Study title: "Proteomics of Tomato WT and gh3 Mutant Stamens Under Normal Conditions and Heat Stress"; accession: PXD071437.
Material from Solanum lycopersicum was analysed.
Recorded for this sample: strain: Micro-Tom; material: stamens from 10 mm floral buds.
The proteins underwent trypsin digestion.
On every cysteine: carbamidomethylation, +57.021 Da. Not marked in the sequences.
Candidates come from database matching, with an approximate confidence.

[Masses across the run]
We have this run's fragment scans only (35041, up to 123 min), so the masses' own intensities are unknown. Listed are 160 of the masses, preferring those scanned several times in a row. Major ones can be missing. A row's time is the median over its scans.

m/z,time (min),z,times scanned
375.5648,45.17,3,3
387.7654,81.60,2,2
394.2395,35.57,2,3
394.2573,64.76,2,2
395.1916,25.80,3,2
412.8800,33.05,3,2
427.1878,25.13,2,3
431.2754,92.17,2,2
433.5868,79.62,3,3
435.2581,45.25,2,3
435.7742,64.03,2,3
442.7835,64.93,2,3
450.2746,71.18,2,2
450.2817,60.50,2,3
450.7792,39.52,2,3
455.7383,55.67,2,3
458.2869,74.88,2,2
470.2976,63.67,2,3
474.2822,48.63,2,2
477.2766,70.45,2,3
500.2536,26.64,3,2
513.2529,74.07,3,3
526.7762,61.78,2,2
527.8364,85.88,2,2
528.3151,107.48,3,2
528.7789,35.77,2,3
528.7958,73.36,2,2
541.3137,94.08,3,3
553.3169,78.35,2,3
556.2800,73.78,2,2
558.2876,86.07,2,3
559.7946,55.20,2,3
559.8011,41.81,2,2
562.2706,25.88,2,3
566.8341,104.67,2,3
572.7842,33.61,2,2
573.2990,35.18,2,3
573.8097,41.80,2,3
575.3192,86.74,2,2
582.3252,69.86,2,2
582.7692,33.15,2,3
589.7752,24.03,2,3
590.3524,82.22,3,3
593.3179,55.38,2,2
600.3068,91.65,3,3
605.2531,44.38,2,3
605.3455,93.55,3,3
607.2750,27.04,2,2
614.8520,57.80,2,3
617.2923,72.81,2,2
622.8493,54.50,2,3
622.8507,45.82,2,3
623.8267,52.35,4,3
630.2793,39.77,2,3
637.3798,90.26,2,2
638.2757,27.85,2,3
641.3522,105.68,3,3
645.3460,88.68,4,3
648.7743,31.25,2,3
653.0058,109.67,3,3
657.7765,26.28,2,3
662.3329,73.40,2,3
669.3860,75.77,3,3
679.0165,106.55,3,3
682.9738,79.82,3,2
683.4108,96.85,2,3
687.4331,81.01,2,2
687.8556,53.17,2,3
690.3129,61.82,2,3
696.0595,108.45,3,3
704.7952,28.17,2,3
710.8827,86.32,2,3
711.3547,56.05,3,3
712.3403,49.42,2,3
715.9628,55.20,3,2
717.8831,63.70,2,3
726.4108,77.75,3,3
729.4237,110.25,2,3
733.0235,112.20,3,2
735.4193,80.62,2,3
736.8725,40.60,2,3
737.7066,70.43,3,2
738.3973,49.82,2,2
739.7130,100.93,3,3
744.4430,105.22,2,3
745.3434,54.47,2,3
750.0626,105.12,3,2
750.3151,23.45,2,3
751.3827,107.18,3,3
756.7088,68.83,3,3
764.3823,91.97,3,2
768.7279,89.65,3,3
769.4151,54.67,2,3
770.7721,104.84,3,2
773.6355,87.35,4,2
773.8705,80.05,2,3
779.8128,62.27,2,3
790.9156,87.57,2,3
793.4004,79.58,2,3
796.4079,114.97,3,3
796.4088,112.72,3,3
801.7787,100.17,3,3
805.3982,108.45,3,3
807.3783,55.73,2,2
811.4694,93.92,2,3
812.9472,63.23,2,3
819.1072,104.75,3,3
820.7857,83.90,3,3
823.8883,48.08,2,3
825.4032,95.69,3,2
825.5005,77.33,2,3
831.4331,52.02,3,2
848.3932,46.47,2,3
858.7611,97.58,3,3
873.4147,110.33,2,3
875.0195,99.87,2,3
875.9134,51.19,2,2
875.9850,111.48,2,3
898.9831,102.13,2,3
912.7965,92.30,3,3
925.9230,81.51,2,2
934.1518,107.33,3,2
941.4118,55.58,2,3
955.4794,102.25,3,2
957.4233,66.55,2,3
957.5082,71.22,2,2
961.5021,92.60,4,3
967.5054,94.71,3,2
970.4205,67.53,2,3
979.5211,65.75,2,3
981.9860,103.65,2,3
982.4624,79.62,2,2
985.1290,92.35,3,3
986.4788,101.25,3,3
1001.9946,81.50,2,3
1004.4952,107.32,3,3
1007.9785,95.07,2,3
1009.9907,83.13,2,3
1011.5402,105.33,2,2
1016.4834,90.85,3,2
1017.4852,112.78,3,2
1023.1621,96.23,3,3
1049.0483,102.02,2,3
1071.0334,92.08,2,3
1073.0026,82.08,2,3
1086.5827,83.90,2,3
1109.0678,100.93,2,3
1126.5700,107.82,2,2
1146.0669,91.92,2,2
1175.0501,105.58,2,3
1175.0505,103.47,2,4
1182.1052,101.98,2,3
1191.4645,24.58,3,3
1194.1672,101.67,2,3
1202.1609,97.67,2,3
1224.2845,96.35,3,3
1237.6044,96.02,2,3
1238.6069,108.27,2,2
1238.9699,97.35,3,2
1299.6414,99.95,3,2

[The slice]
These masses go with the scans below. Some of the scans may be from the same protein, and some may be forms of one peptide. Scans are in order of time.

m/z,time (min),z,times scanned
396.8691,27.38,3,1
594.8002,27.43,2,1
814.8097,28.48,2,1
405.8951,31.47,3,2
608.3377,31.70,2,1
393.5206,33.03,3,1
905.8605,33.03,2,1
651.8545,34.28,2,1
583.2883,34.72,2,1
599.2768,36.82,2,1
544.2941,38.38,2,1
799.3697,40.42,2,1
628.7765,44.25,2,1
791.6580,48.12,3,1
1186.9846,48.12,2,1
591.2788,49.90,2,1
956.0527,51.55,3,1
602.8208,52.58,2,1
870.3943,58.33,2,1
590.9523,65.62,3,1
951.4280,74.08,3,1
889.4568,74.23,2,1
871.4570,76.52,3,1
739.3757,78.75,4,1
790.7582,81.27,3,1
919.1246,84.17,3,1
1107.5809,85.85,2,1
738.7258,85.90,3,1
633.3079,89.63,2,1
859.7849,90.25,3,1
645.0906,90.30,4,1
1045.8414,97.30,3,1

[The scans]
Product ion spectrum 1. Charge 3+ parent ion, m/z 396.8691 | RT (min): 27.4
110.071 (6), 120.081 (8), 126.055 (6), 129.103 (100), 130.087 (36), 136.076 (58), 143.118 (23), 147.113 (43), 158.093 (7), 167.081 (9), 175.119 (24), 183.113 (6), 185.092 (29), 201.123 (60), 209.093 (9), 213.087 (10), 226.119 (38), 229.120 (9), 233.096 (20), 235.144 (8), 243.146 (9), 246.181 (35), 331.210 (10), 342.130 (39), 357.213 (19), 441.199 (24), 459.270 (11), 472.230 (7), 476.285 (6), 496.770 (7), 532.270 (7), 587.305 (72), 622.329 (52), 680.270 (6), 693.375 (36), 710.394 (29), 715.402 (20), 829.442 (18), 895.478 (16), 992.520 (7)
First choice: VEMNKPDEVK
Match confidence: 99%
From: Glycine cleavage system H protein (LOC101258615, A0A3Q7F1L3)
Fragment matches: 129.103: y1-H2O, 130.087: y1-NH3, 147.113: y1, 201.123: a2, 229.120: b2, 246.181: y2, 342.130: internal PDE, 357.213: y3-H2O, 441.199: internal PDEV, 472.230: y8-NH3^2+, 587.305: y5, 715.402: y6, 829.442: y7

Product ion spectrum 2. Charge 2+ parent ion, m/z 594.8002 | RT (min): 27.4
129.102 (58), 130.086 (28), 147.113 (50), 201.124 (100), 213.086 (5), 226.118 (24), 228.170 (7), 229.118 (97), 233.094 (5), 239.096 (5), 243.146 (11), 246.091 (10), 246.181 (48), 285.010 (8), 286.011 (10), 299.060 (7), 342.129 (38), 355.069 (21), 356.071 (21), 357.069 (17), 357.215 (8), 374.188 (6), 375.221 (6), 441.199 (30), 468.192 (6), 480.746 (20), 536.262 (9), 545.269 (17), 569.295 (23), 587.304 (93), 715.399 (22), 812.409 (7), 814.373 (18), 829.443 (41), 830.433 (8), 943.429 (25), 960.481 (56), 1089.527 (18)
The same neutral mass as scan 1, in a different charge state and at about the same time. Shared peaks include that scan's b2, y1, y2, y5, y6 and y7.
First choice: VEMNKPDEVK
Match confidence: 99%
From: Glycine cleavage system H protein (LOC101258615, A0A3Q7F1L3)
Fragment matches: 129.102: y1-H2O, 130.086: y1-NH3, 147.113: y1, 201.124: a2, 213.086: internal PD, 228.170: y2-H2O, 229.118: b2, 243.146: internal NK, 246.091: internal MN, 246.181: y2, 342.129: internal PDE, 357.215: y3-H2O, 374.188: internal MNK, 375.221: y3, 441.199: internal PDEV, 480.746: y8^2+, 536.262: y9-H2O^2+, 545.269: y9^2+, 569.295: y5-H2O, 587.304: y5, 715.399: y6, 812.409: y7-NH3, 814.373: b7, 829.443: y7, 943.429: b8, 960.481: y8, 1089.527: y9

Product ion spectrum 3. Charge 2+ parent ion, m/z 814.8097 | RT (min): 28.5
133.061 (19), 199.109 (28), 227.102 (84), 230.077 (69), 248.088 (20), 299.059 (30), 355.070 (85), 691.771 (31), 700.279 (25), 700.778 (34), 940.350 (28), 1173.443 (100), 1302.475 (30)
First choice: DNPETDECRTYDN
Match confidence: 90%
From: CP12 domain-containing protein (LOC101267611, A0A3Q7GNU4)
Fragment matches: 133.061: y1, 199.109: internal PE-CO, 227.102: internal PE, 230.077: b2, 248.088: y2, 691.771: y11-NH3^2+, 700.279: y11^2+, 700.778: y11^2+ iso1, 940.350: y7-NH3, 1173.443: y9, 1302.475: y10

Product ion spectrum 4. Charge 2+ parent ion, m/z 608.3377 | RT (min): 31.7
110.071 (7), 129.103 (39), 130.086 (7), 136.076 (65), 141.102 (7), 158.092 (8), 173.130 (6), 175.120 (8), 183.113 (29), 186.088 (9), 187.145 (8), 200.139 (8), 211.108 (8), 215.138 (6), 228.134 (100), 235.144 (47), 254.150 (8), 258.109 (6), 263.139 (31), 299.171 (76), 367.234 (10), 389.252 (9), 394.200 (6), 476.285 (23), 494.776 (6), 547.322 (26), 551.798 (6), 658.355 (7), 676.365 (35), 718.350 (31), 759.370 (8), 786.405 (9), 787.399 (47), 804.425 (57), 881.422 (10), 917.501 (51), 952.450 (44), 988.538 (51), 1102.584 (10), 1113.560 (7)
First choice: LNALQEASGGKK
Match confidence: 99%
From: Acetyltransferase component of pyruvate dehydrogenase complex (LOC101244498, A0A3Q7H441)
Fragment matches: 129.103: y1-H2O, 130.086: y1-NH3, 158.092: internal NA-CO, 186.088: internal NA, 200.139: a2, 211.108: b2-NH3, 228.134: b2, 258.109: internal QE, 299.171: b3, 389.252: y4, 394.200: y8-NH3^2+, 476.285: y5, 494.776: y10^2+, 547.322: y6, 551.798: y11^2+, 658.355: y7-H2O, 676.365: y7, 786.405: y8-H2O, 787.399: y8-NH3, 804.425: y8, 917.501: y9, 988.538: y10, 1102.584: y11

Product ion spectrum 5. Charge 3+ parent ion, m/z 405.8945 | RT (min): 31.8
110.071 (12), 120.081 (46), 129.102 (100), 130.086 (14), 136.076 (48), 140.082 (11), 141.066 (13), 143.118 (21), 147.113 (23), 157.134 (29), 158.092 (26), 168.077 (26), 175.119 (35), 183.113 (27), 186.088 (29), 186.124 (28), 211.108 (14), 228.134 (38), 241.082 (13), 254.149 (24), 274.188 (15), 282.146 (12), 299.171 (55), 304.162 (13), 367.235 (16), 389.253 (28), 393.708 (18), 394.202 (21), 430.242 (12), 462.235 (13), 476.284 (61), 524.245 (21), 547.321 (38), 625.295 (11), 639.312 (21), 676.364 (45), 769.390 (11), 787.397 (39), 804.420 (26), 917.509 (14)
The same neutral mass as scan 4, in a different charge state and at about the same time. The peaks in common include scan 4's b2, b3, y4, y5, y6, y7, y8 and y9.
First choice: LNALQEASGGKK
Match confidence: 99%
From: Acetyltransferase component of pyruvate dehydrogenase complex (LOC101244498, A0A3Q7H441)
Fragment matches: 129.102: y1-H2O, 130.086: y1-NH3, 147.113: y1, 158.092: internal NA-CO, 186.088: internal NA, 186.124: internal GK, 211.108: b2-NH3, 228.134: b2, 282.146: b3-NH3, 299.171: b3, 389.253: y4, 393.708: y8-H2O^2+, 394.202: y8-NH3^2+, 476.284: y5, 547.321: y6, 676.364: y7, 787.397: y8-NH3, 804.420: y8, 917.509: y9

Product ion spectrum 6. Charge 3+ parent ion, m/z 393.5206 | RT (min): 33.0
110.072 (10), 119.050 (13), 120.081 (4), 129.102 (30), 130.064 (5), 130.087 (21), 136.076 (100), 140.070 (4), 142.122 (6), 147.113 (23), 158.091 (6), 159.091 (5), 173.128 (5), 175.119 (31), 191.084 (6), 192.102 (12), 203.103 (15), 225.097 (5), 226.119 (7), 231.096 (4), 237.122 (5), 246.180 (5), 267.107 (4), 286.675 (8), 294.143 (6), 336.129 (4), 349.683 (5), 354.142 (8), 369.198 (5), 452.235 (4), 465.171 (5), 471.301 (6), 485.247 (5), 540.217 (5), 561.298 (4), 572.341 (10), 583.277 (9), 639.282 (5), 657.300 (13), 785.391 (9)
First choice: YTESHEWVK
Match confidence: 99%
From: Glycine cleavage system H protein (LOC101258615, A0A3Q7F1L3)
Fragment matches: 110.072: H immonium, 129.102: y1-H2O, 130.087: y1-NH3, 136.076: Y immonium, 147.113: y1, 159.091: W immonium, 203.103: internal TE-CO, 225.097: internal SH, 231.096: internal TE, 237.122: a2, 246.180: y2, 267.107: internal HE, 349.683: y5^2+, 540.217: internal SHEW, 561.298: y4, 785.391: y6

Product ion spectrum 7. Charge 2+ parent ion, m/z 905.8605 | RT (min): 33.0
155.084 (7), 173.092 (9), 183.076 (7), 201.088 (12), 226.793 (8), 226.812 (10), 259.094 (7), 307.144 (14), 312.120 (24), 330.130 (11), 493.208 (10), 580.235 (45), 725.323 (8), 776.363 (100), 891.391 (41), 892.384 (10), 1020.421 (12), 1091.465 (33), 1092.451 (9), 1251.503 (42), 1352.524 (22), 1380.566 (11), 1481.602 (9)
First choice: EAEETCAEDPVSGECK
Match confidence: 99%
From: CP12 domain-containing protein (LOC101267611, A0A3Q7GNU4)
Fragment matches: 173.092: a2, 183.076: b2-H2O, 201.088: b2, 259.094: internal EE, 307.144: y2, 312.120: b3-H2O, 330.130: b3, 493.208: y4, 580.235: y5, 776.363: y7, 891.391: y8, 1020.421: y9, 1091.465: y10, 1251.503: y11, 1352.524: y12, 1481.602: y13

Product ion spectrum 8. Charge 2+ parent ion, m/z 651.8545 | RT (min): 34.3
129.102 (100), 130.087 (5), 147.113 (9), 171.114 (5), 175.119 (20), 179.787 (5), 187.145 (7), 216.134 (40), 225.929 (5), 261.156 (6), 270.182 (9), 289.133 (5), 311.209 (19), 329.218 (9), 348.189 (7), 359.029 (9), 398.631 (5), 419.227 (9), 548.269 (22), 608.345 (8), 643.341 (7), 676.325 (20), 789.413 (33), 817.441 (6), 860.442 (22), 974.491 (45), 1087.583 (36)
First choice: SKLNALQEASGGK
Match confidence: 99%
From: Acetyltransferase component of pyruvate dehydrogenase complex (LOC101244498, A0A3Q7H441)
Fragment matches: 129.102: y1-H2O, 130.087: y1-NH3, 147.113: y1, 216.134: b2, 261.156: y3, 311.209: b3-H2O, 329.218: b3, 348.189: y4, 419.227: y5, 548.269: y6, 608.345: y12^2+, 643.341: precursor-NH3^2+, 676.325: y7, 789.413: y8, 860.442: y9, 974.491: y10, 1087.583: y11

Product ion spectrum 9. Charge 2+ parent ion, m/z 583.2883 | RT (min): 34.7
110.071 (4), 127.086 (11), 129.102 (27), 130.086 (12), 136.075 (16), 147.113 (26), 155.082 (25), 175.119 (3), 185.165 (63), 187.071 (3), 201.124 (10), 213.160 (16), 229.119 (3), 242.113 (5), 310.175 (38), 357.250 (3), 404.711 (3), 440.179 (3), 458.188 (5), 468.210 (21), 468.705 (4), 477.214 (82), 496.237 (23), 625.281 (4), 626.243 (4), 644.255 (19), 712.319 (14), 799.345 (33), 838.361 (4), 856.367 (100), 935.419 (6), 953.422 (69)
First choice: VLPGSSEGEYK
Match confidence: 99%
From: Acetyltransferase component of pyruvate dehydrogenase complex (LOC101244498, A0A3Q7H441)
Fragment matches: 127.086: internal PG-CO, 129.102: y1-H2O, 130.086: y1-NH3, 136.075: Y immonium, 147.113: y1, 155.082: internal PG, 185.165: a2, 187.071: internal EG, 213.160: b2, 242.113: internal PGS, 310.175: y2, 458.188: internal PGSSE, 468.210: y9-H2O^2+, 468.705: y9-NH3^2+, 477.214: y9^2+, 496.237: y4, 625.281: y5, 712.319: y6, 799.345: y7, 838.361: y8-H2O, 856.367: y8, 935.419: y9-H2O, 953.422: y9

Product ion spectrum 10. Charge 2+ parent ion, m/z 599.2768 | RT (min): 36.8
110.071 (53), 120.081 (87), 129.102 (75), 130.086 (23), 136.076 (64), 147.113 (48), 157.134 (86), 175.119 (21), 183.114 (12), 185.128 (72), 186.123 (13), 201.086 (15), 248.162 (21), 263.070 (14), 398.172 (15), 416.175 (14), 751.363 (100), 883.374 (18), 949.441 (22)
First choice: ALM(ox)DPDQYTK
Match confidence: 90%
From: Glycine cleavage system H protein (LOC101258615, A0A3Q7F1L3)
Fragment matches: 129.102: y1-H2O, 130.086: y1-NH3, 136.076: Y immonium, 147.113: y1, 157.134: a2, 185.128: b2, 248.162: y2, 263.070: internal M(ox)D, 751.363: y6

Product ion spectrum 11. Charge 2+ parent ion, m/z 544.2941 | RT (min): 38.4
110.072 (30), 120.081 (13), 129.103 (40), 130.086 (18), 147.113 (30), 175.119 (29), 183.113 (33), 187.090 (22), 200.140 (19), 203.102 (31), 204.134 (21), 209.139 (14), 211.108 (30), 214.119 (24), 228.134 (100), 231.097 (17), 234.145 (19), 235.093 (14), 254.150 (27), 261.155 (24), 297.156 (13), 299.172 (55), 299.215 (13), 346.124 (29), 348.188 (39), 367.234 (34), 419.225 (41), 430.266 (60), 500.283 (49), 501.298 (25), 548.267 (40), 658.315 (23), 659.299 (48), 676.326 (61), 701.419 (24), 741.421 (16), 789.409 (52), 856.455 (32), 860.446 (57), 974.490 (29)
Relative to scan 4, this peptide measures about 128.09 Da lighter. Recurring here: that scan's b2 and b3. Moved by the same mass: that scan's y5 to 348.188 (y4 here), y6 to 419.225 (y5 here), y7 to 548.267 (y6 here), y8 to 676.326 (y7 here), y9 to 789.409 (y8 here).
First choice: LNALQEASGGK
Match confidence: 90%
From: Acetyltransferase component of pyruvate dehydrogenase complex (LOC101244498, A0A3Q7H441)
Fragment matches: 129.103: y1-H2O, 130.086: y1-NH3, 147.113: y1, 200.140: a2, 204.134: y2, 211.108: b2-NH3, 228.134: b2, 261.155: y3, 299.172: b3, 348.188: y4, 419.225: y5, 548.267: y6, 658.315: y7-H2O, 659.299: y7-NH3, 676.326: y7, 789.409: y8, 860.446: y9, 974.490: y10

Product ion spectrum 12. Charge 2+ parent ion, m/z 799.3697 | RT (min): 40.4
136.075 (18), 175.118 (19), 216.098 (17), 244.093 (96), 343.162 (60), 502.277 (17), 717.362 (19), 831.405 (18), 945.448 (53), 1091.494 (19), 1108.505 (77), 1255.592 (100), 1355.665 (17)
First choice: NEVFYNNSQVNNR
Match confidence: 99%
From: tRNA (guanine(26)-N(2))-dimethyltransferase (LOC101251638, A0A3Q7FBJ6)
Fragment matches: 136.075: Y immonium, 175.118: y1, 216.098: a2, 244.093: b2, 343.162: b3, 502.277: y4, 717.362: y6, 831.405: y7, 945.448: y8, 1091.494: y9-NH3, 1108.505: y9, 1255.592: y10

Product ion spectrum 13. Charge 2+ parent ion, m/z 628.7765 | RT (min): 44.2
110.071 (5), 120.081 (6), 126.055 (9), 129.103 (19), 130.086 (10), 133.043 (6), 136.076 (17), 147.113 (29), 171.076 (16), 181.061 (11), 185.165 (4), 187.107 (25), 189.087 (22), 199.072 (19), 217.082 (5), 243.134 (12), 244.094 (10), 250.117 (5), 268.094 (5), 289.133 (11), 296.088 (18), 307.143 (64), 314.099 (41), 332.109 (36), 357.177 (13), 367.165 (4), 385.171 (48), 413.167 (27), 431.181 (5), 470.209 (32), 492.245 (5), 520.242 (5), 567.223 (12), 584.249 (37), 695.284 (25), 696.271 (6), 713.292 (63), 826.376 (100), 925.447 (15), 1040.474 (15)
First choice: ESDVLENYCK
Match confidence: 99%
From: CP12 domain-containing protein (LOC101267611, A0A3Q7GNU4)
Fragment matches: 129.103: y1-H2O, 130.086: y1-NH3, 133.043: C(cam) immonium, 136.076: Y immonium, 147.113: y1, 189.087: a2, 199.072: b2-H2O, 217.082: b2, 243.134: internal LE, 244.094: internal EN, 289.133: y2-H2O, 307.143: y2, 314.099: b3-H2O, 332.109: b3, 357.177: internal LEN, 413.167: b4-H2O, 431.181: b4, 470.209: y3, 520.242: internal LENY, 567.223: y4-NH3, 584.249: y4, 695.284: y5-H2O, 696.271: y5-NH3, 713.292: y5, 826.376: y6, 925.447: y7, 1040.474: y8

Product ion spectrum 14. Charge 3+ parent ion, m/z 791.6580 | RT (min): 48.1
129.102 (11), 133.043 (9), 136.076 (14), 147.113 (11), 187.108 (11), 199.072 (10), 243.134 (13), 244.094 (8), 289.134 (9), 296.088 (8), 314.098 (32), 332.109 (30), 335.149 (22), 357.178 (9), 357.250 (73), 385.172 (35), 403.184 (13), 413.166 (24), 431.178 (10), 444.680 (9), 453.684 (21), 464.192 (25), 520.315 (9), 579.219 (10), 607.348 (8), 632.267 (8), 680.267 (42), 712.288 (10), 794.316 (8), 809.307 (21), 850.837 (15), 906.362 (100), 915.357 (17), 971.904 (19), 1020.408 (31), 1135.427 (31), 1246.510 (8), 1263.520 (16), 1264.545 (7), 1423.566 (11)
Compared with scan 13, the neutral mass is about 1116.41 Da heavier. Shared peaks include scan 13's b3 and b4. Shifted by that mass: scan 13's y1 to 1263.520 (y10 here), y2 to 1423.566 (y11 here).
First choice: ESDVLENYCKDNPETDECR
Match confidence: 99%
From: CP12 domain-containing protein (LOC101267611, A0A3Q7GNU4)
Fragment matches: 133.043: C(cam) immonium, 136.076: Y immonium, 199.072: b2-H2O, 243.134: internal LE, 244.094: internal EN, 289.134: internal CK, 314.098: b3-H2O, 332.109: b3, 335.149: y2, 357.178: internal LEN, 403.184: a4, 413.166: b4-H2O, 431.178: b4, 444.680: y7-H2O^2+, 453.684: y7^2+, 464.192: y3, 579.219: y4, 632.267: y10^2+, 680.267: y5, 712.288: y11^2+, 809.307: y6, 850.837: y13^2+, 906.362: y7, 915.357: y14^2+, 971.904: y15^2+, 1020.408: y8, 1135.427: y9, 1246.510: y10-NH3, 1263.520: y10, 1423.566: y11

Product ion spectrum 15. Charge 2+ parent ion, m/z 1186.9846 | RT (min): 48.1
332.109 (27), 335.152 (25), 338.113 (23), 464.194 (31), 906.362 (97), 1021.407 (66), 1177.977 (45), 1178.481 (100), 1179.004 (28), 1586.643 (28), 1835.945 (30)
Same neutral mass as scan 14, at another charge and at about the same time. Recurring here: scan 14's b3, y2, y3 and y7.
First choice: ESDVLENYCKDNPETDECR
Match confidence: 90%
From: CP12 domain-containing protein (LOC101267611, A0A3Q7GNU4)
Fragment matches: 332.109: b3, 335.152: y2, 464.194: y3, 906.362: y7, 1177.977: precursor-H2O^2+, 1178.481: precursor-NH3^2+, 1586.643: y12

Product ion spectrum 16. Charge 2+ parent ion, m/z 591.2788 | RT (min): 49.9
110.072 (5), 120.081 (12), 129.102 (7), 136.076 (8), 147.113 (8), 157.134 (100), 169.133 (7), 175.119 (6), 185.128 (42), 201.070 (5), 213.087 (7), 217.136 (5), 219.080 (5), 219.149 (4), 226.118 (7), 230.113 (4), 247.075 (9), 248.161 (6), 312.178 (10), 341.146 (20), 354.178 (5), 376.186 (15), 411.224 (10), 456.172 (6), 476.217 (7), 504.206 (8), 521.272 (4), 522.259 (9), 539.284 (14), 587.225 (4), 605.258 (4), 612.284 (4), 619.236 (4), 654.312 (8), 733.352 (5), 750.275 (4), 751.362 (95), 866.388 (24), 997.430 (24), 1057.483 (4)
Compared with scan 10, the neutral mass is about 16.00 Da lighter. Shared peaks include scan 10's b2, y1, y2 and y6.
First choice: ALMDPDQYTK
Match confidence: 99%
From: Glycine cleavage system H protein (LOC101258615, A0A3Q7F1L3)
Fragment matches: 129.102: y1-H2O, 136.076: Y immonium, 147.113: y1, 157.134: a2, 185.128: b2, 213.087: internal DP, 219.080: internal MD-CO, 247.075: internal MD, 248.161: y2, 341.146: internal PDQ, 376.186: y6^2+, 411.224: y3, 456.172: internal DPDQ, 504.206: internal PDQY, 521.272: y4-H2O, 522.259: y4-NH3, 539.284: y4, 605.258: internal PDQYT, 654.312: y5, 733.352: y6-H2O, 751.362: y6, 866.388: y7, 997.430: y8

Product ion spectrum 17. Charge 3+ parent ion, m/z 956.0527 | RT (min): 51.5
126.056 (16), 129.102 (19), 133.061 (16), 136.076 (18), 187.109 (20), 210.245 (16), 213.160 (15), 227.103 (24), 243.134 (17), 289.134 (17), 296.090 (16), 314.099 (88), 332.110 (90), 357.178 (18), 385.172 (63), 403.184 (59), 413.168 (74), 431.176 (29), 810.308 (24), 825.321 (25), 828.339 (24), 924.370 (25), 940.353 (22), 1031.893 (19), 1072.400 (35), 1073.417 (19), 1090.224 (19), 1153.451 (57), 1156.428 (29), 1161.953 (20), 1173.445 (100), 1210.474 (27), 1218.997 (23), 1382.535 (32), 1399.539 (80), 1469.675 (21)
Compared with scan 15, this peptide measures about 493.18 Da heavier. Recurring here: scan 15's b3. Shifted by that mass: scan 15's y2 to 828.339 (y6 here), y7 to 1399.539 (y11 here).
First choice: ESDVLENYCKDNPETDECRTYDN
Match confidence: 90%
From: CP12 domain-containing protein (LOC101267611, A0A3Q7GNU4)
Fragment matches: 133.061: y1, 136.076: Y immonium, 213.160: internal VL, 227.103: internal PE, 243.134: internal LE, 289.134: internal CK, 314.099: b3-H2O, 332.110: b3, 357.178: internal LEN, 403.184: a4, 413.168: b4-H2O, 431.176: b4, 810.308: y6-H2O, 828.339: y6, 940.353: y7-NH3, 1031.893: y16-NH3^2+, 1072.400: y8, 1153.451: y18-NH3^2+, 1156.428: y9-NH3, 1161.953: y18^2+, 1173.445: y9, 1382.535: y11-NH3, 1399.539: y11

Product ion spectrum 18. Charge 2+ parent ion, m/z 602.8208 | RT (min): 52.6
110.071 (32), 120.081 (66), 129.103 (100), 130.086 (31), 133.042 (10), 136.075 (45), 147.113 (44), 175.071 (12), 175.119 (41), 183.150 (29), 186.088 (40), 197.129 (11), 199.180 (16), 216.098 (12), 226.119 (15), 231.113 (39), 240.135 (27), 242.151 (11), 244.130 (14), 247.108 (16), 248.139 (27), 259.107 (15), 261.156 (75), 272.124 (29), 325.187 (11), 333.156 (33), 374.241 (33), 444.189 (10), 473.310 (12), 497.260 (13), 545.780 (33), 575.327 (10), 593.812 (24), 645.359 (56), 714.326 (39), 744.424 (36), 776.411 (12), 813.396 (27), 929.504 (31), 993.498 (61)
First choice: QFGQVGDVINK
Match confidence: 99%
From: 3-methyl-2-oxobutanoate hydroxymethyltransferase (LOC101263146, A0A3Q7HVQ3)
Fragment matches: 120.081: F immonium, 129.103: y1-H2O, 130.086: y1-NH3, 147.113: y1, 186.088: internal GQ, 244.130: y2-NH3, 248.139: a2, 259.107: b2-NH3, 261.156: y2, 272.124: internal VGD, 333.156: b3, 374.241: y3, 444.189: b4-NH3, 473.310: y4, 593.812: precursor-H2O^2+, 645.359: y6, 714.326: b7-H2O, 744.424: y7, 813.396: b8-H2O, 929.504: y9

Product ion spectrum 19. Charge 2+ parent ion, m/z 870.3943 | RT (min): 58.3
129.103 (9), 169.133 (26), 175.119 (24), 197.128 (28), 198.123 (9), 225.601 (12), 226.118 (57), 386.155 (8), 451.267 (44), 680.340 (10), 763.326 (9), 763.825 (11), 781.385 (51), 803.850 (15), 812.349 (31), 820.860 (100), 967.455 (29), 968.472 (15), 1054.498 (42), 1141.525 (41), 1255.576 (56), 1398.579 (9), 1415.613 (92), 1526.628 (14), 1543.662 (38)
First choice: VPQCNSSWTNDYIR
Match confidence: 99%
From: Acetyltransferase component of pyruvate dehydrogenase complex (LOC101244498, A0A3Q7H441)
Fragment matches: 169.133: a2, 175.119: y1, 197.128: b2, 198.123: internal PQ-CO, 226.118: internal PQ, 451.267: y3, 680.340: y5, 763.326: y12-H2O^2+, 763.825: y12-NH3^2+, 781.385: y6, 812.349: y13-NH3^2+, 820.860: y13^2+, 967.455: y7, 1054.498: y8, 1141.525: y9, 1255.576: y10, 1398.579: y11-NH3, 1415.613: y11, 1526.628: y12-NH3, 1543.662: y12

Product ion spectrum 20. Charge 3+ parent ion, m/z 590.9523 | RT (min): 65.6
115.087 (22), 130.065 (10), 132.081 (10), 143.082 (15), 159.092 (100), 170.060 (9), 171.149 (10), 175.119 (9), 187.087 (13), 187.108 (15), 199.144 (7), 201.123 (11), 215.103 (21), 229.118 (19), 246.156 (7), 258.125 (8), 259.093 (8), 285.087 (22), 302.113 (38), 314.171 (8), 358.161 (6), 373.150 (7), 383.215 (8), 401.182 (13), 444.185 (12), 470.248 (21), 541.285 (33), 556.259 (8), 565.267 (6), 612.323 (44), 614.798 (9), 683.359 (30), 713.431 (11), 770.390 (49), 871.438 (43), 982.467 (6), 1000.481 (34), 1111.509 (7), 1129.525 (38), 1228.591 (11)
First choice: AAWDVVEETSAAASHAR
Match confidence: 99%
From: CP12 domain-containing protein (LOC101267611, A0A3Q7GNU4)
Fragment matches: 115.087: a2, 143.082: b2, 159.092: W immonium, 171.149: internal VV-CO, 175.119: y1, 187.108: internal DV-CO, 199.144: internal VV, 201.123: internal VE-CO, 215.103: internal DV, 229.118: internal VE, 246.156: y2, 258.125: internal AW, 259.093: internal EE, 302.113: internal WD, 314.171: internal DVV, 358.161: internal VEE, 373.150: internal AWD, 383.215: y3, 401.182: internal WDV, 444.185: b4, 470.248: y4, 541.285: y5, 556.259: y11-H2O^2+, 565.267: y11^2+, 612.323: y6, 614.798: y12^2+, 683.359: y7, 770.390: y8, 871.438: y9, 982.467: y10-H2O, 1000.481: y10, 1111.509: y11-H2O, 1129.525: y11, 1228.591: y12

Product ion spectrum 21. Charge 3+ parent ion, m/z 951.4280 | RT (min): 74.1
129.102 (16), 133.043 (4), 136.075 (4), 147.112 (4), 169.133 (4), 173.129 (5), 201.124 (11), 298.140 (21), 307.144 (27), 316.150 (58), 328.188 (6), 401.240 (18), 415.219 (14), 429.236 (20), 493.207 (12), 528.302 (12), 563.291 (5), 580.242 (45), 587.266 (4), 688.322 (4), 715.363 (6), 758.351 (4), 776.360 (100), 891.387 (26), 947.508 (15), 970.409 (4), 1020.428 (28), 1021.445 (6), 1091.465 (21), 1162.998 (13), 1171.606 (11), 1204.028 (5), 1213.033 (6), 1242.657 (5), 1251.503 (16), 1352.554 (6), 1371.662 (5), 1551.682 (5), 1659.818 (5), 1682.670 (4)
Compared with scan 7, this peptide measures about 1041.56 Da heavier. Shared peaks include scan 7's y4, y5, y7, y8, y9, y10, y11 and y12. Shifted by that mass: scan 7's b2 to 1242.657 (b12 here).
First choice: LSDLVAESVKEAEETCAEDPVSGECK
Match confidence: 99%
From: CP12 domain-containing protein (LOC101267611, A0A3Q7GNU4)
Fragment matches: 129.102: y1-H2O, 133.043: C(cam) immonium, 147.112: y1, 173.129: a2, 201.124: b2, 298.140: b3-H2O, 307.144: y2, 316.150: b3, 328.188: internal DLV, 401.240: a4, 415.219: internal SDLV, 429.236: b4, 493.207: y4, 528.302: b5, 580.242: y5, 758.351: y7-H2O, 776.360: y7, 891.387: y8, 1020.428: y9, 1091.465: y10, 1162.998: y21^2+, 1171.606: b11, 1204.028: y22-NH3^2+, 1242.657: b12, 1251.503: y11, 1352.554: y12

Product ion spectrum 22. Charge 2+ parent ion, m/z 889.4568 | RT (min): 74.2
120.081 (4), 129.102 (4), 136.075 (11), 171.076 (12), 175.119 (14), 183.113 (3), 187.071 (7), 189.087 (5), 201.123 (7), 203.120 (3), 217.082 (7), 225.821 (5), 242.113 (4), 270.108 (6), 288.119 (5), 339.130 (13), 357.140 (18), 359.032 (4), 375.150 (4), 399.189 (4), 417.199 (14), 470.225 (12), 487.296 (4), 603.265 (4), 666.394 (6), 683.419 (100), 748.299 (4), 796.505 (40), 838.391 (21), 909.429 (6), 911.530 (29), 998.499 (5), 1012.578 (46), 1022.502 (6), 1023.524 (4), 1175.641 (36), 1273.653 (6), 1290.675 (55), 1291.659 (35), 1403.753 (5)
First choice: ADTSLDYTDIPVAQIR
Match confidence: 90%
From: Acetyltransferase component of pyruvate dehydrogenase complex (LOC101244498, A0A3Q7H441)
Fragment matches: 136.075: Y immonium, 171.076: internal TS-H2O, 175.119: y1, 183.113: internal SL-H2O, 187.071: b2, 189.087: internal TS, 201.123: internal SL, 217.082: internal DT, 270.108: b3-H2O, 288.119: b3, 357.140: b4-H2O, 375.150: b4, 417.199: internal DTSL, 470.225: b5-H2O, 487.296: y4, 603.265: b6, 666.394: y6-NH3, 683.419: y6, 796.505: y7, 911.530: y8, 1012.578: y9, 1175.641: y10, 1290.675: y11, 1403.753: y12

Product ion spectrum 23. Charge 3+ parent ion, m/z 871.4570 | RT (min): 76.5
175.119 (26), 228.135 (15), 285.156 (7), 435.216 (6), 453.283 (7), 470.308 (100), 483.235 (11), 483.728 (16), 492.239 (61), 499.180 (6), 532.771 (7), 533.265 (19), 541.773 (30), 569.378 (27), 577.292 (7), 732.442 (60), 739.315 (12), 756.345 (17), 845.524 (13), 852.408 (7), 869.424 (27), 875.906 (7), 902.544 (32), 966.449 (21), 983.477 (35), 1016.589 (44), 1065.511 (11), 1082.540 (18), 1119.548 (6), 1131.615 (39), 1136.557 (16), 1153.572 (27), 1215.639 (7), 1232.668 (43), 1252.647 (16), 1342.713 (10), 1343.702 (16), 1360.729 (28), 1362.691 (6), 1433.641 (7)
First choice: QYHNVNINVAVQTDNGLYVPVVR
Match confidence: 99%
From: Acetyltransferase component of pyruvate dehydrogenase complex (LOC101244498, A0A3Q7H441)
Fragment matches: 175.119: y1, 228.135: internal NI, 285.156: internal NVA, 435.216: b7^2+, 453.283: y4-NH3, 470.308: y4, 483.235: b8-H2O^2+, 483.728: b8-NH3^2+, 492.239: b8^2+, 532.771: b9-H2O^2+, 533.265: b9-NH3^2+, 541.773: b9^2+, 569.378: y5, 577.292: b10^2+, 732.442: y6, 739.315: b6-NH3, 756.345: b6, 845.524: y7, 852.408: b7-NH3, 869.424: b7, 875.906: b16-NH3^2+, 902.544: y8, 966.449: b8-NH3, 983.477: b8, 1016.589: y9, 1065.511: b9-NH3, 1082.540: b9, 1131.615: y10, 1136.557: b10-NH3, 1153.572: b10, 1215.639: y11-NH3, 1232.668: y11, 1252.647: b11, 1342.713: y12-H2O, 1343.702: y12-NH3, 1360.729: y12, 1362.691: b12-H2O

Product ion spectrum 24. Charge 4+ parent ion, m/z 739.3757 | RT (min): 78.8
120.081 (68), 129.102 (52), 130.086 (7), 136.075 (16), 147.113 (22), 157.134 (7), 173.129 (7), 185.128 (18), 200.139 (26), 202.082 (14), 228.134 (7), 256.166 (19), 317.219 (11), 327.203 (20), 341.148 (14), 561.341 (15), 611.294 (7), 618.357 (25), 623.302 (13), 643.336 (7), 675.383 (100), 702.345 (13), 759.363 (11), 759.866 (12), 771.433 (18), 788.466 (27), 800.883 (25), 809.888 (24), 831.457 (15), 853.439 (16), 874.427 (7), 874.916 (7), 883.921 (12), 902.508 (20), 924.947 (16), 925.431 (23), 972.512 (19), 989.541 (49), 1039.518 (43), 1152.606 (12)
First choice: AKENSLKPQDYEGGTFTVSNLGGPFGIK
Match confidence: 99%
From: Acetyltransferase component of pyruvate dehydrogenase complex (LOC101244498, A0A3Q7H441)
Fragment matches: 120.081: F immonium, 129.102: y1-H2O, 130.086: y1-NH3, 136.075: Y immonium, 147.113: y1, 200.139: b2, 202.082: internal NS, 228.134: internal NL, 317.219: y3, 341.148: internal PQD, 561.341: y5, 618.357: y6, 643.336: b6, 675.383: y7, 702.345: b12^2+, 759.363: b14^2+, 759.866: b14^2+ iso1, 771.433: b7, 788.466: y8, 800.883: b15-H2O^2+, 809.888: b15^2+, 874.427: b16-H2O^2+, 874.916: b16-NH3^2+, 902.508: y9, 924.947: b17-H2O^2+, 925.431: b17-NH3^2+, 972.512: y10-NH3, 989.541: y10

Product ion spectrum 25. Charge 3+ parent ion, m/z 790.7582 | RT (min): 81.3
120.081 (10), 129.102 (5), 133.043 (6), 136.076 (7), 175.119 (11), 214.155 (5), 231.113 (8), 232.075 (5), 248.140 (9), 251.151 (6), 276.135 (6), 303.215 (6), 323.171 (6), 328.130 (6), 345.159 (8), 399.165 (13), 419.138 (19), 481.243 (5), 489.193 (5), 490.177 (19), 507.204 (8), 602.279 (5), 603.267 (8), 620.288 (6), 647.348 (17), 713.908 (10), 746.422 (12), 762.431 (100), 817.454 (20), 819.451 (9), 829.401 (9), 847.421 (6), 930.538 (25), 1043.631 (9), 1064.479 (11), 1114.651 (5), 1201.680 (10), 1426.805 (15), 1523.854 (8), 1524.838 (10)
First choice: QFCAIINPPQSAILAVGSAEKR
Match confidence: 99%
From: Acetyltransferase component of pyruvate dehydrogenase complex (LOC101244498, A0A3Q7H441)
Fragment matches: 120.081: F immonium, 133.043: C(cam) immonium, 175.119: y1, 232.075: internal CA, 248.140: a2, 276.135: b2, 303.215: y2, 323.171: internal PPQ, 345.159: internal CAI, 419.138: b3-NH3, 481.243: internal PPQSA, 489.193: b4-H2O, 490.177: b4-NH3, 507.204: b4, 602.279: b5-H2O, 603.267: b5-NH3, 620.288: b5, 647.348: y6, 713.908: y14^2+, 746.422: y7, 762.431: y15^2+, 817.454: y8, 819.451: y16^2+, 829.401: b7-H2O, 847.421: b7, 930.538: y9, 1043.631: y10, 1114.651: y11, 1201.680: y12, 1426.805: y14, 1523.854: y15

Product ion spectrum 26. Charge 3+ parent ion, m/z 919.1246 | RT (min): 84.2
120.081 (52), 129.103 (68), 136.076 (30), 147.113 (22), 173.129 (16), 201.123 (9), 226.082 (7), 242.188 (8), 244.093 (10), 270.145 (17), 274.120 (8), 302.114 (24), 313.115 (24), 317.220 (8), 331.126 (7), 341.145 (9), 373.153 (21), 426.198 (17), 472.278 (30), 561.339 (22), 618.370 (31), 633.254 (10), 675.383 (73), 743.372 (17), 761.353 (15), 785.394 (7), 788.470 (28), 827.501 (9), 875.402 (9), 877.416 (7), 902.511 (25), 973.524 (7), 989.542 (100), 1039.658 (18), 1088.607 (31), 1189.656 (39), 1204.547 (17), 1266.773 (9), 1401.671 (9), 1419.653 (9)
Compared with scan 24, the neutral mass is about 199.12 Da lighter. The peaks in common include that scan's y1, y3, y5, y6, y7, y8, y9 and y10.
First choice: ENSLKPQDYEGGTFTVSNLGGPFGIK
Match confidence: 99%
From: Acetyltransferase component of pyruvate dehydrogenase complex (LOC101244498, A0A3Q7H441)
Fragment matches: 120.081: F immonium, 129.103: y1-H2O, 136.076: Y immonium, 147.113: y1, 173.129: internal SL-CO, 201.123: internal SL, 226.082: b2-H2O, 242.188: y2-H2O, 244.093: b2, 313.115: b3-H2O, 317.220: y3, 331.126: b3, 341.145: internal PQD, 426.198: b4-H2O, 561.339: y5, 618.370: y6, 633.254: internal PQDYE, 675.383: y7, 788.470: y8, 875.402: b16-NH3^2+, 902.511: y9, 989.542: y10, 1088.607: y11, 1189.656: y12, 1204.547: b10, 1419.653: b13

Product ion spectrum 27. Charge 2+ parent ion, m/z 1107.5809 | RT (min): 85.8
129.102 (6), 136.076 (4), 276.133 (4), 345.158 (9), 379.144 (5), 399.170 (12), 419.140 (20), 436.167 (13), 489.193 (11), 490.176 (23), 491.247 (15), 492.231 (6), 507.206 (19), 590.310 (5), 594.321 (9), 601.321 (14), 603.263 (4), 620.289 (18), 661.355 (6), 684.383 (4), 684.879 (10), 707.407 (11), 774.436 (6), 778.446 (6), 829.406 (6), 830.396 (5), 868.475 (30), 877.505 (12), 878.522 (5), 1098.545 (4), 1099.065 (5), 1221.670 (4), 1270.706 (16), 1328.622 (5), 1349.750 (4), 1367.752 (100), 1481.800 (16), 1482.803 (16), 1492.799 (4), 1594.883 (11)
Relative to scan 25, this peptide measures about 156.11 Da lighter. Shared peaks include that scan's b2, b4 and b5. Shifted by that mass: scan 25's y6 to 491.247 (y5 here), y7 to 590.310 (y6 here), y8 to 661.355 (y7 here), y9 to 774.436 (y8 here), y14 to 1270.706 (y13 here).
First choice: QFCAIINPPQSAILAVGSAEK
Match confidence: 99%
From: Acetyltransferase component of pyruvate dehydrogenase complex (LOC101244498, A0A3Q7H441)
Fragment matches: 129.102: y1-H2O, 276.133: b2, 345.158: internal CAI, 379.144: internal FCA, 419.140: b3-NH3, 436.167: b3, 489.193: b4-H2O, 490.176: b4-NH3, 491.247: y5, 492.231: internal FCAI, 507.206: b4, 590.310: y6, 603.263: b5-NH3, 620.289: b5, 661.355: y7, 684.383: y14^2+, 774.436: y8, 829.406: b7-H2O, 830.396: b7-NH3, 1099.065: precursor-NH3^2+, 1270.706: y13, 1349.750: y14-H2O, 1367.752: y14, 1481.800: y15, 1482.803: y15 iso1, 1594.883: y16

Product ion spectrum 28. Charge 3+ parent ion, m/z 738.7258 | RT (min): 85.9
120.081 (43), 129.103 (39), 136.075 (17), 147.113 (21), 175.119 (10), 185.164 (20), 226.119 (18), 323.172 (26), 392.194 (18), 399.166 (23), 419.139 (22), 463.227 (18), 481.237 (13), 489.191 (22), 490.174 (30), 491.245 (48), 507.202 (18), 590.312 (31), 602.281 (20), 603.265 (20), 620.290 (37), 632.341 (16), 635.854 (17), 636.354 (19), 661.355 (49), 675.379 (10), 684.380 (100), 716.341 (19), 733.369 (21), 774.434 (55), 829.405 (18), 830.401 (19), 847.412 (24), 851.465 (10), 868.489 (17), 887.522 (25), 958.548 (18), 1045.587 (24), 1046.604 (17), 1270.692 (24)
Same neutral mass as scan 27, at another charge and at about the same time. The peaks in common include that scan's b4, b5, y5, y6, y7, y8, y13 and y14^2+.
First choice: QFCAIINPPQSAILAVGSAEK
Match confidence: 99%
From: Acetyltransferase component of pyruvate dehydrogenase complex (LOC101244498, A0A3Q7H441)
Fragment matches: 120.081: F immonium, 129.103: y1-H2O, 147.113: y1, 226.119: internal PQ, 323.172: internal PPQ, 419.139: b3-NH3, 481.237: internal PPQSA, 489.191: b4-H2O, 490.174: b4-NH3, 491.245: y5, 507.202: b4, 590.312: y6, 602.281: b5-H2O, 603.265: b5-NH3, 620.290: b5, 635.854: y13^2+, 636.354: y13^2+ iso1, 661.355: y7, 675.379: y14-H2O^2+, 684.380: y14^2+, 716.341: b6-NH3, 733.369: b6, 774.434: y8, 829.405: b7-H2O, 830.401: b7-H2O iso1, 847.412: b7, 887.522: y9, 958.548: y10, 1045.587: y11, 1270.692: y13

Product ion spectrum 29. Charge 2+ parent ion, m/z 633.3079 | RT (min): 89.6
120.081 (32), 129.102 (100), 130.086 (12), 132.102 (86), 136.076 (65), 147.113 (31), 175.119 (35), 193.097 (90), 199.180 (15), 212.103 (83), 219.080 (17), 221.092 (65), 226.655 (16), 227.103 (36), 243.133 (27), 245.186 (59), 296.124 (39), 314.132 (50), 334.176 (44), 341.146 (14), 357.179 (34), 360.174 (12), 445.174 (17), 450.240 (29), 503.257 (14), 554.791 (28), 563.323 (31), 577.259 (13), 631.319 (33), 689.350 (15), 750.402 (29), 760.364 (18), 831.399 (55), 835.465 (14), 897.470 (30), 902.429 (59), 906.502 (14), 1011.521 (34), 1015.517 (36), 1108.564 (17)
First choice: GYIENPESMLL
Match confidence: 99%
From: Acetyltransferase component of pyruvate dehydrogenase complex (LOC101244498, A0A3Q7H441)
Fragment matches: 132.102: y1, 136.076: Y immonium, 193.097: a2, 221.092: b2, 245.186: y2, 296.124: internal PES-H2O, 314.132: internal PES, 334.176: b3, 341.146: internal ENP, 357.179: internal IEN, 445.174: internal PESM, 577.259: b5, 689.350: y6

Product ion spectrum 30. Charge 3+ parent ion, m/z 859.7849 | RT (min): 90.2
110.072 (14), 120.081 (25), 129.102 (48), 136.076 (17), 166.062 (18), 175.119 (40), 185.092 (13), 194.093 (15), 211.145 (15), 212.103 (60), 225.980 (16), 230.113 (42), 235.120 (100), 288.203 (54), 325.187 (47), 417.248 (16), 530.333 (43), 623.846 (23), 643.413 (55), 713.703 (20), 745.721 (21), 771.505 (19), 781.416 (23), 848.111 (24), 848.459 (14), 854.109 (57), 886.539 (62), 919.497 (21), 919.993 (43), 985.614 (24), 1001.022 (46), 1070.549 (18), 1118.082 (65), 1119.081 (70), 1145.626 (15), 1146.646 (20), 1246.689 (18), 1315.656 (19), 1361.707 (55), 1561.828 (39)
First choice: QTIPHYYLTVDTCVDKLIELR
Match confidence: 99%
From: Acetyltransferase component of pyruvate dehydrogenase complex (LOC101244498, A0A3Q7H441)
Fragment matches: 110.072: H immonium, 136.076: Y immonium, 175.119: y1, 211.145: internal IP, 212.103: b2-H2O, 230.113: b2, 235.120: internal PH, 288.203: y2, 325.187: b3-H2O, 417.248: y3, 530.333: y4, 623.846: y10^2+, 643.413: y5, 745.721: y18^3+, 771.505: y6, 781.416: y13^2+, 854.109: precursor-NH3^3+, 886.539: y7, 919.497: y15^2+, 919.993: y15^2+ iso1, 985.614: y8, 1001.022: y16^2+, 1118.082: y18^2+, 1145.626: y9, 1246.689: y10, 1361.707: y11, 1561.828: y13

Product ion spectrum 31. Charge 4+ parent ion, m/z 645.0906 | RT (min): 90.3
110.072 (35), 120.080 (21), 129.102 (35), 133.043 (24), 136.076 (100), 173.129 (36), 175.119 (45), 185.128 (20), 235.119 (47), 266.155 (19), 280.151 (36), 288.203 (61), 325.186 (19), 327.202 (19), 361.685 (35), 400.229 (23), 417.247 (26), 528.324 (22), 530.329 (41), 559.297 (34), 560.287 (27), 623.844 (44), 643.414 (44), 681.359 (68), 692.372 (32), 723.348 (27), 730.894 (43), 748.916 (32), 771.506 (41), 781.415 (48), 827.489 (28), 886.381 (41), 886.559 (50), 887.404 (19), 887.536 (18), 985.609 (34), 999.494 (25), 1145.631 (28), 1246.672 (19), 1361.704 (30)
The same neutral mass as scan 30, at another charge and at about the same time. The peaks in common include scan 30's y5, y6, y8, y9, y10, y10^2+, y11 and y13^2+.
First choice: QTIPHYYLTVDTCVDKLIELR
Match confidence: 99%
From: Acetyltransferase component of pyruvate dehydrogenase complex (LOC101244498, A0A3Q7H441)
Fragment matches: 110.072: H immonium, 133.043: C(cam) immonium, 136.076: Y immonium, 175.119: y1, 235.119: internal PH, 280.151: b5-H2O^2+, 288.203: y2, 325.186: b3-H2O, 361.685: b6-H2O^2+, 417.247: y3, 530.329: y4, 559.297: b9^2+, 560.287: b5-NH3, 623.844: y10^2+, 643.414: y5, 681.359: y11^2+, 723.348: b6-NH3, 730.894: y12^2+, 771.506: y6, 781.415: y13^2+, 985.609: y8, 999.494: b8-NH3, 1145.631: y9, 1246.672: y10, 1361.704: y11
Another precursor seems to contribute: LAAAILGGVDDIWIKPGAR (3+, m/z 646.04): 185.128: b2, 327.202: b4, 400.229: y4, 528.324: y5, 827.489: y7

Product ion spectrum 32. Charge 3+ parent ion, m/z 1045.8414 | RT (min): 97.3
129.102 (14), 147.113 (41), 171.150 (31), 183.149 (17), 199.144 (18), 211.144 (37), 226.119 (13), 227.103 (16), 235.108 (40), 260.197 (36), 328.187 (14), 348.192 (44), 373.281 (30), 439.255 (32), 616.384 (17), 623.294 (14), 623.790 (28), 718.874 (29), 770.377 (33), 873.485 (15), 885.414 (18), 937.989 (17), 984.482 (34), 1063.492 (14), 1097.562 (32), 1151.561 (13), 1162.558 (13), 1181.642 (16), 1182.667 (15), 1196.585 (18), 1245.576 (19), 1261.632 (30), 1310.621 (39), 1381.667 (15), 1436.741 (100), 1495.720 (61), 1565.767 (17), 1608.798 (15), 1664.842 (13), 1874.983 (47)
First choice: VVEFNEELNN(deam)GPALINANCYEQGWILK
Match confidence: 35%
Not ruled out: VVEFNEELNNGPALINANCYEQGWILK as its M+1 isotope (30%); VVEFN(deam)EELNNGPALINANCYEQGWILK (10%); VVEFNEELN(deam)NGPALINANCYEQGWILK (10%)
A deamidated peptide is hard to tell from a heavier isotope of the unmodified one.
From: Glycine cleavage system H protein (LOC101258615, A0A3Q7F1L3)
Fragment matches for the first candidate: 129.102: y1-H2O, 147.113: y1, 171.150: a2, 199.144: b2, 226.119: internal GPA, 260.197: y2, 328.187: b3, 373.281: y3, 616.384: y5, 873.485: y7, 1196.585: y9, 1310.621: y10, 1381.667: y11, 1495.720: y12, 1608.798: y13

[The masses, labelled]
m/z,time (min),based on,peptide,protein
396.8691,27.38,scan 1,VEMNKPDEVK,Glycine cleavage system H protein (A0A3Q7F1L3)
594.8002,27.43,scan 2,VEMNKPDEVK,Glycine cleavage system H protein (A0A3Q7F1L3)
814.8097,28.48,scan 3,DNPETDECRTYDN,CP12 domain-containing protein (A0A3Q7GNU4)
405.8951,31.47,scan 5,LNALQEASGGKK,Acetyltransferase component of pyruvate dehydrogenase complex (A0A3Q7H441)
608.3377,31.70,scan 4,LNALQEASGGKK,Acetyltransferase component of pyruvate dehydrogenase complex (A0A3Q7H441)
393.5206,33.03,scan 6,YTESHEWVK,Glycine cleavage system H protein (A0A3Q7F1L3)
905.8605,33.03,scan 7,EAEETCAEDPVSGECK,CP12 domain-containing protein (A0A3Q7GNU4)
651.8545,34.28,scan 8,SKLNALQEASGGK,Acetyltransferase component of pyruvate dehydrogenase complex (A0A3Q7H441)
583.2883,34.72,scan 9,VLPGSSEGEYK,Acetyltransferase component of pyruvate dehydrogenase complex (A0A3Q7H441)
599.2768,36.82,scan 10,ALM(ox)DPDQYTK,Glycine cleavage system H protein (A0A3Q7F1L3)
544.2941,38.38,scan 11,LNALQEASGGK,Acetyltransferase component of pyruvate dehydrogenase complex (A0A3Q7H441)
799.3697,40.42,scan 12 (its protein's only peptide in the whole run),NEVFYNNSQVNNR,tRNA (guanine(26)-N(2))-dimethyltransferase (A0A3Q7FBJ6) (rests on one peptide)
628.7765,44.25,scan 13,ESDVLENYCK,CP12 domain-containing protein (A0A3Q7GNU4)
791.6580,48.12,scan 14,ESDVLENYCKDNPETDECR,CP12 domain-containing protein (A0A3Q7GNU4)
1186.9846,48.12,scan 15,ESDVLENYCKDNPETDECR,CP12 domain-containing protein (A0A3Q7GNU4)
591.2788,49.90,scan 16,ALMDPDQYTK,Glycine cleavage system H protein (A0A3Q7F1L3)
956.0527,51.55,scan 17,ESDVLENYCKDNPETDECRTYDN,CP12 domain-containing protein (A0A3Q7GNU4)
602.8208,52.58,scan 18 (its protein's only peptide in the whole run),QFGQVGDVINK,3-methyl-2-oxobutanoate hydroxymethyltransferase (A0A3Q7HVQ3) (rests on one peptide)
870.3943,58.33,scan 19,VPQCNSSWTNDYIR,Acetyltransferase component of pyruvate dehydrogenase complex (A0A3Q7H441)
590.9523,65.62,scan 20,AAWDVVEETSAAASHAR,CP12 domain-containing protein (A0A3Q7GNU4)
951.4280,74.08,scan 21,LSDLVAESVKEAEETCAEDPVSGECK,CP12 domain-containing protein (A0A3Q7GNU4)
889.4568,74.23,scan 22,ADTSLDYTDIPVAQIR,Acetyltransferase component of pyruvate dehydrogenase complex (A0A3Q7H441)
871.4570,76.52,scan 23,QYHNVNINVAVQTDNGLYVPVVR,Acetyltransferase component of pyruvate dehydrogenase complex (A0A3Q7H441)
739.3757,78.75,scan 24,AKENSLKPQDYEGGTFTVSNLGGPFGIK,Acetyltransferase component of pyruvate dehydrogenase complex (A0A3Q7H441)
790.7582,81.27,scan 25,QFCAIINPPQSAILAVGSAEKR,Acetyltransferase component of pyruvate dehydrogenase complex (A0A3Q7H441)
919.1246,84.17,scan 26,ENSLKPQDYEGGTFTVSNLGGPFGIK,Acetyltransferase component of pyruvate dehydrogenase complex (A0A3Q7H441)
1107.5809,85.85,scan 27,QFCAIINPPQSAILAVGSAEK,Acetyltransferase component of pyruvate dehydrogenase complex (A0A3Q7H441)
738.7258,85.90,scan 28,QFCAIINPPQSAILAVGSAEK,Acetyltransferase component of pyruvate dehydrogenase complex (A0A3Q7H441)
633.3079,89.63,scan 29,GYIENPESMLL,Acetyltransferase component of pyruvate dehydrogenase complex (A0A3Q7H441)
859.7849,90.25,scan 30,QTIPHYYLTVDTCVDKLIELR,Acetyltransferase component of pyruvate dehydrogenase complex (A0A3Q7H441)
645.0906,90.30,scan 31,QTIPHYYLTVDTCVDKLIELR,Acetyltransferase component of pyruvate dehydrogenase complex (A0A3Q7H441)
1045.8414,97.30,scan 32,VVEFNEELNN(deam)GPALINANCYEQGWILK (uncertain),Glycine cleavage system H protein (A0A3Q7F1L3)

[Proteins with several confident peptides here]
- Scans 1, 2, 6, 10, 16 and 32: 4 peptides of Glycine cleavage system H protein (LOC101258615, A0A3Q7F1L3). These scans cover residues 32-40 and 99-145 of its 154 residues.
- Scans 3, 7, 13, 14, 15, 17, 20 and 21: 7 peptides of CP12 domain-containing protein (LOC101267611, A0A3Q7GNU4). These scans cover residues 58-100 and 105-127 of its 127 residues.
- Scans 4, 5, 8, 9, 11, 19, 22, 23, 24, 25, 26, 27, 28, 29, 30 and 31: 13 peptides of Acetyltransferase component of pyruvate dehydrogenase complex (LOC101244498, A0A3Q7H441). These scans cover residues 317-332, 344-378, 396-432, 453-513 and 543-553 of its 553 residues.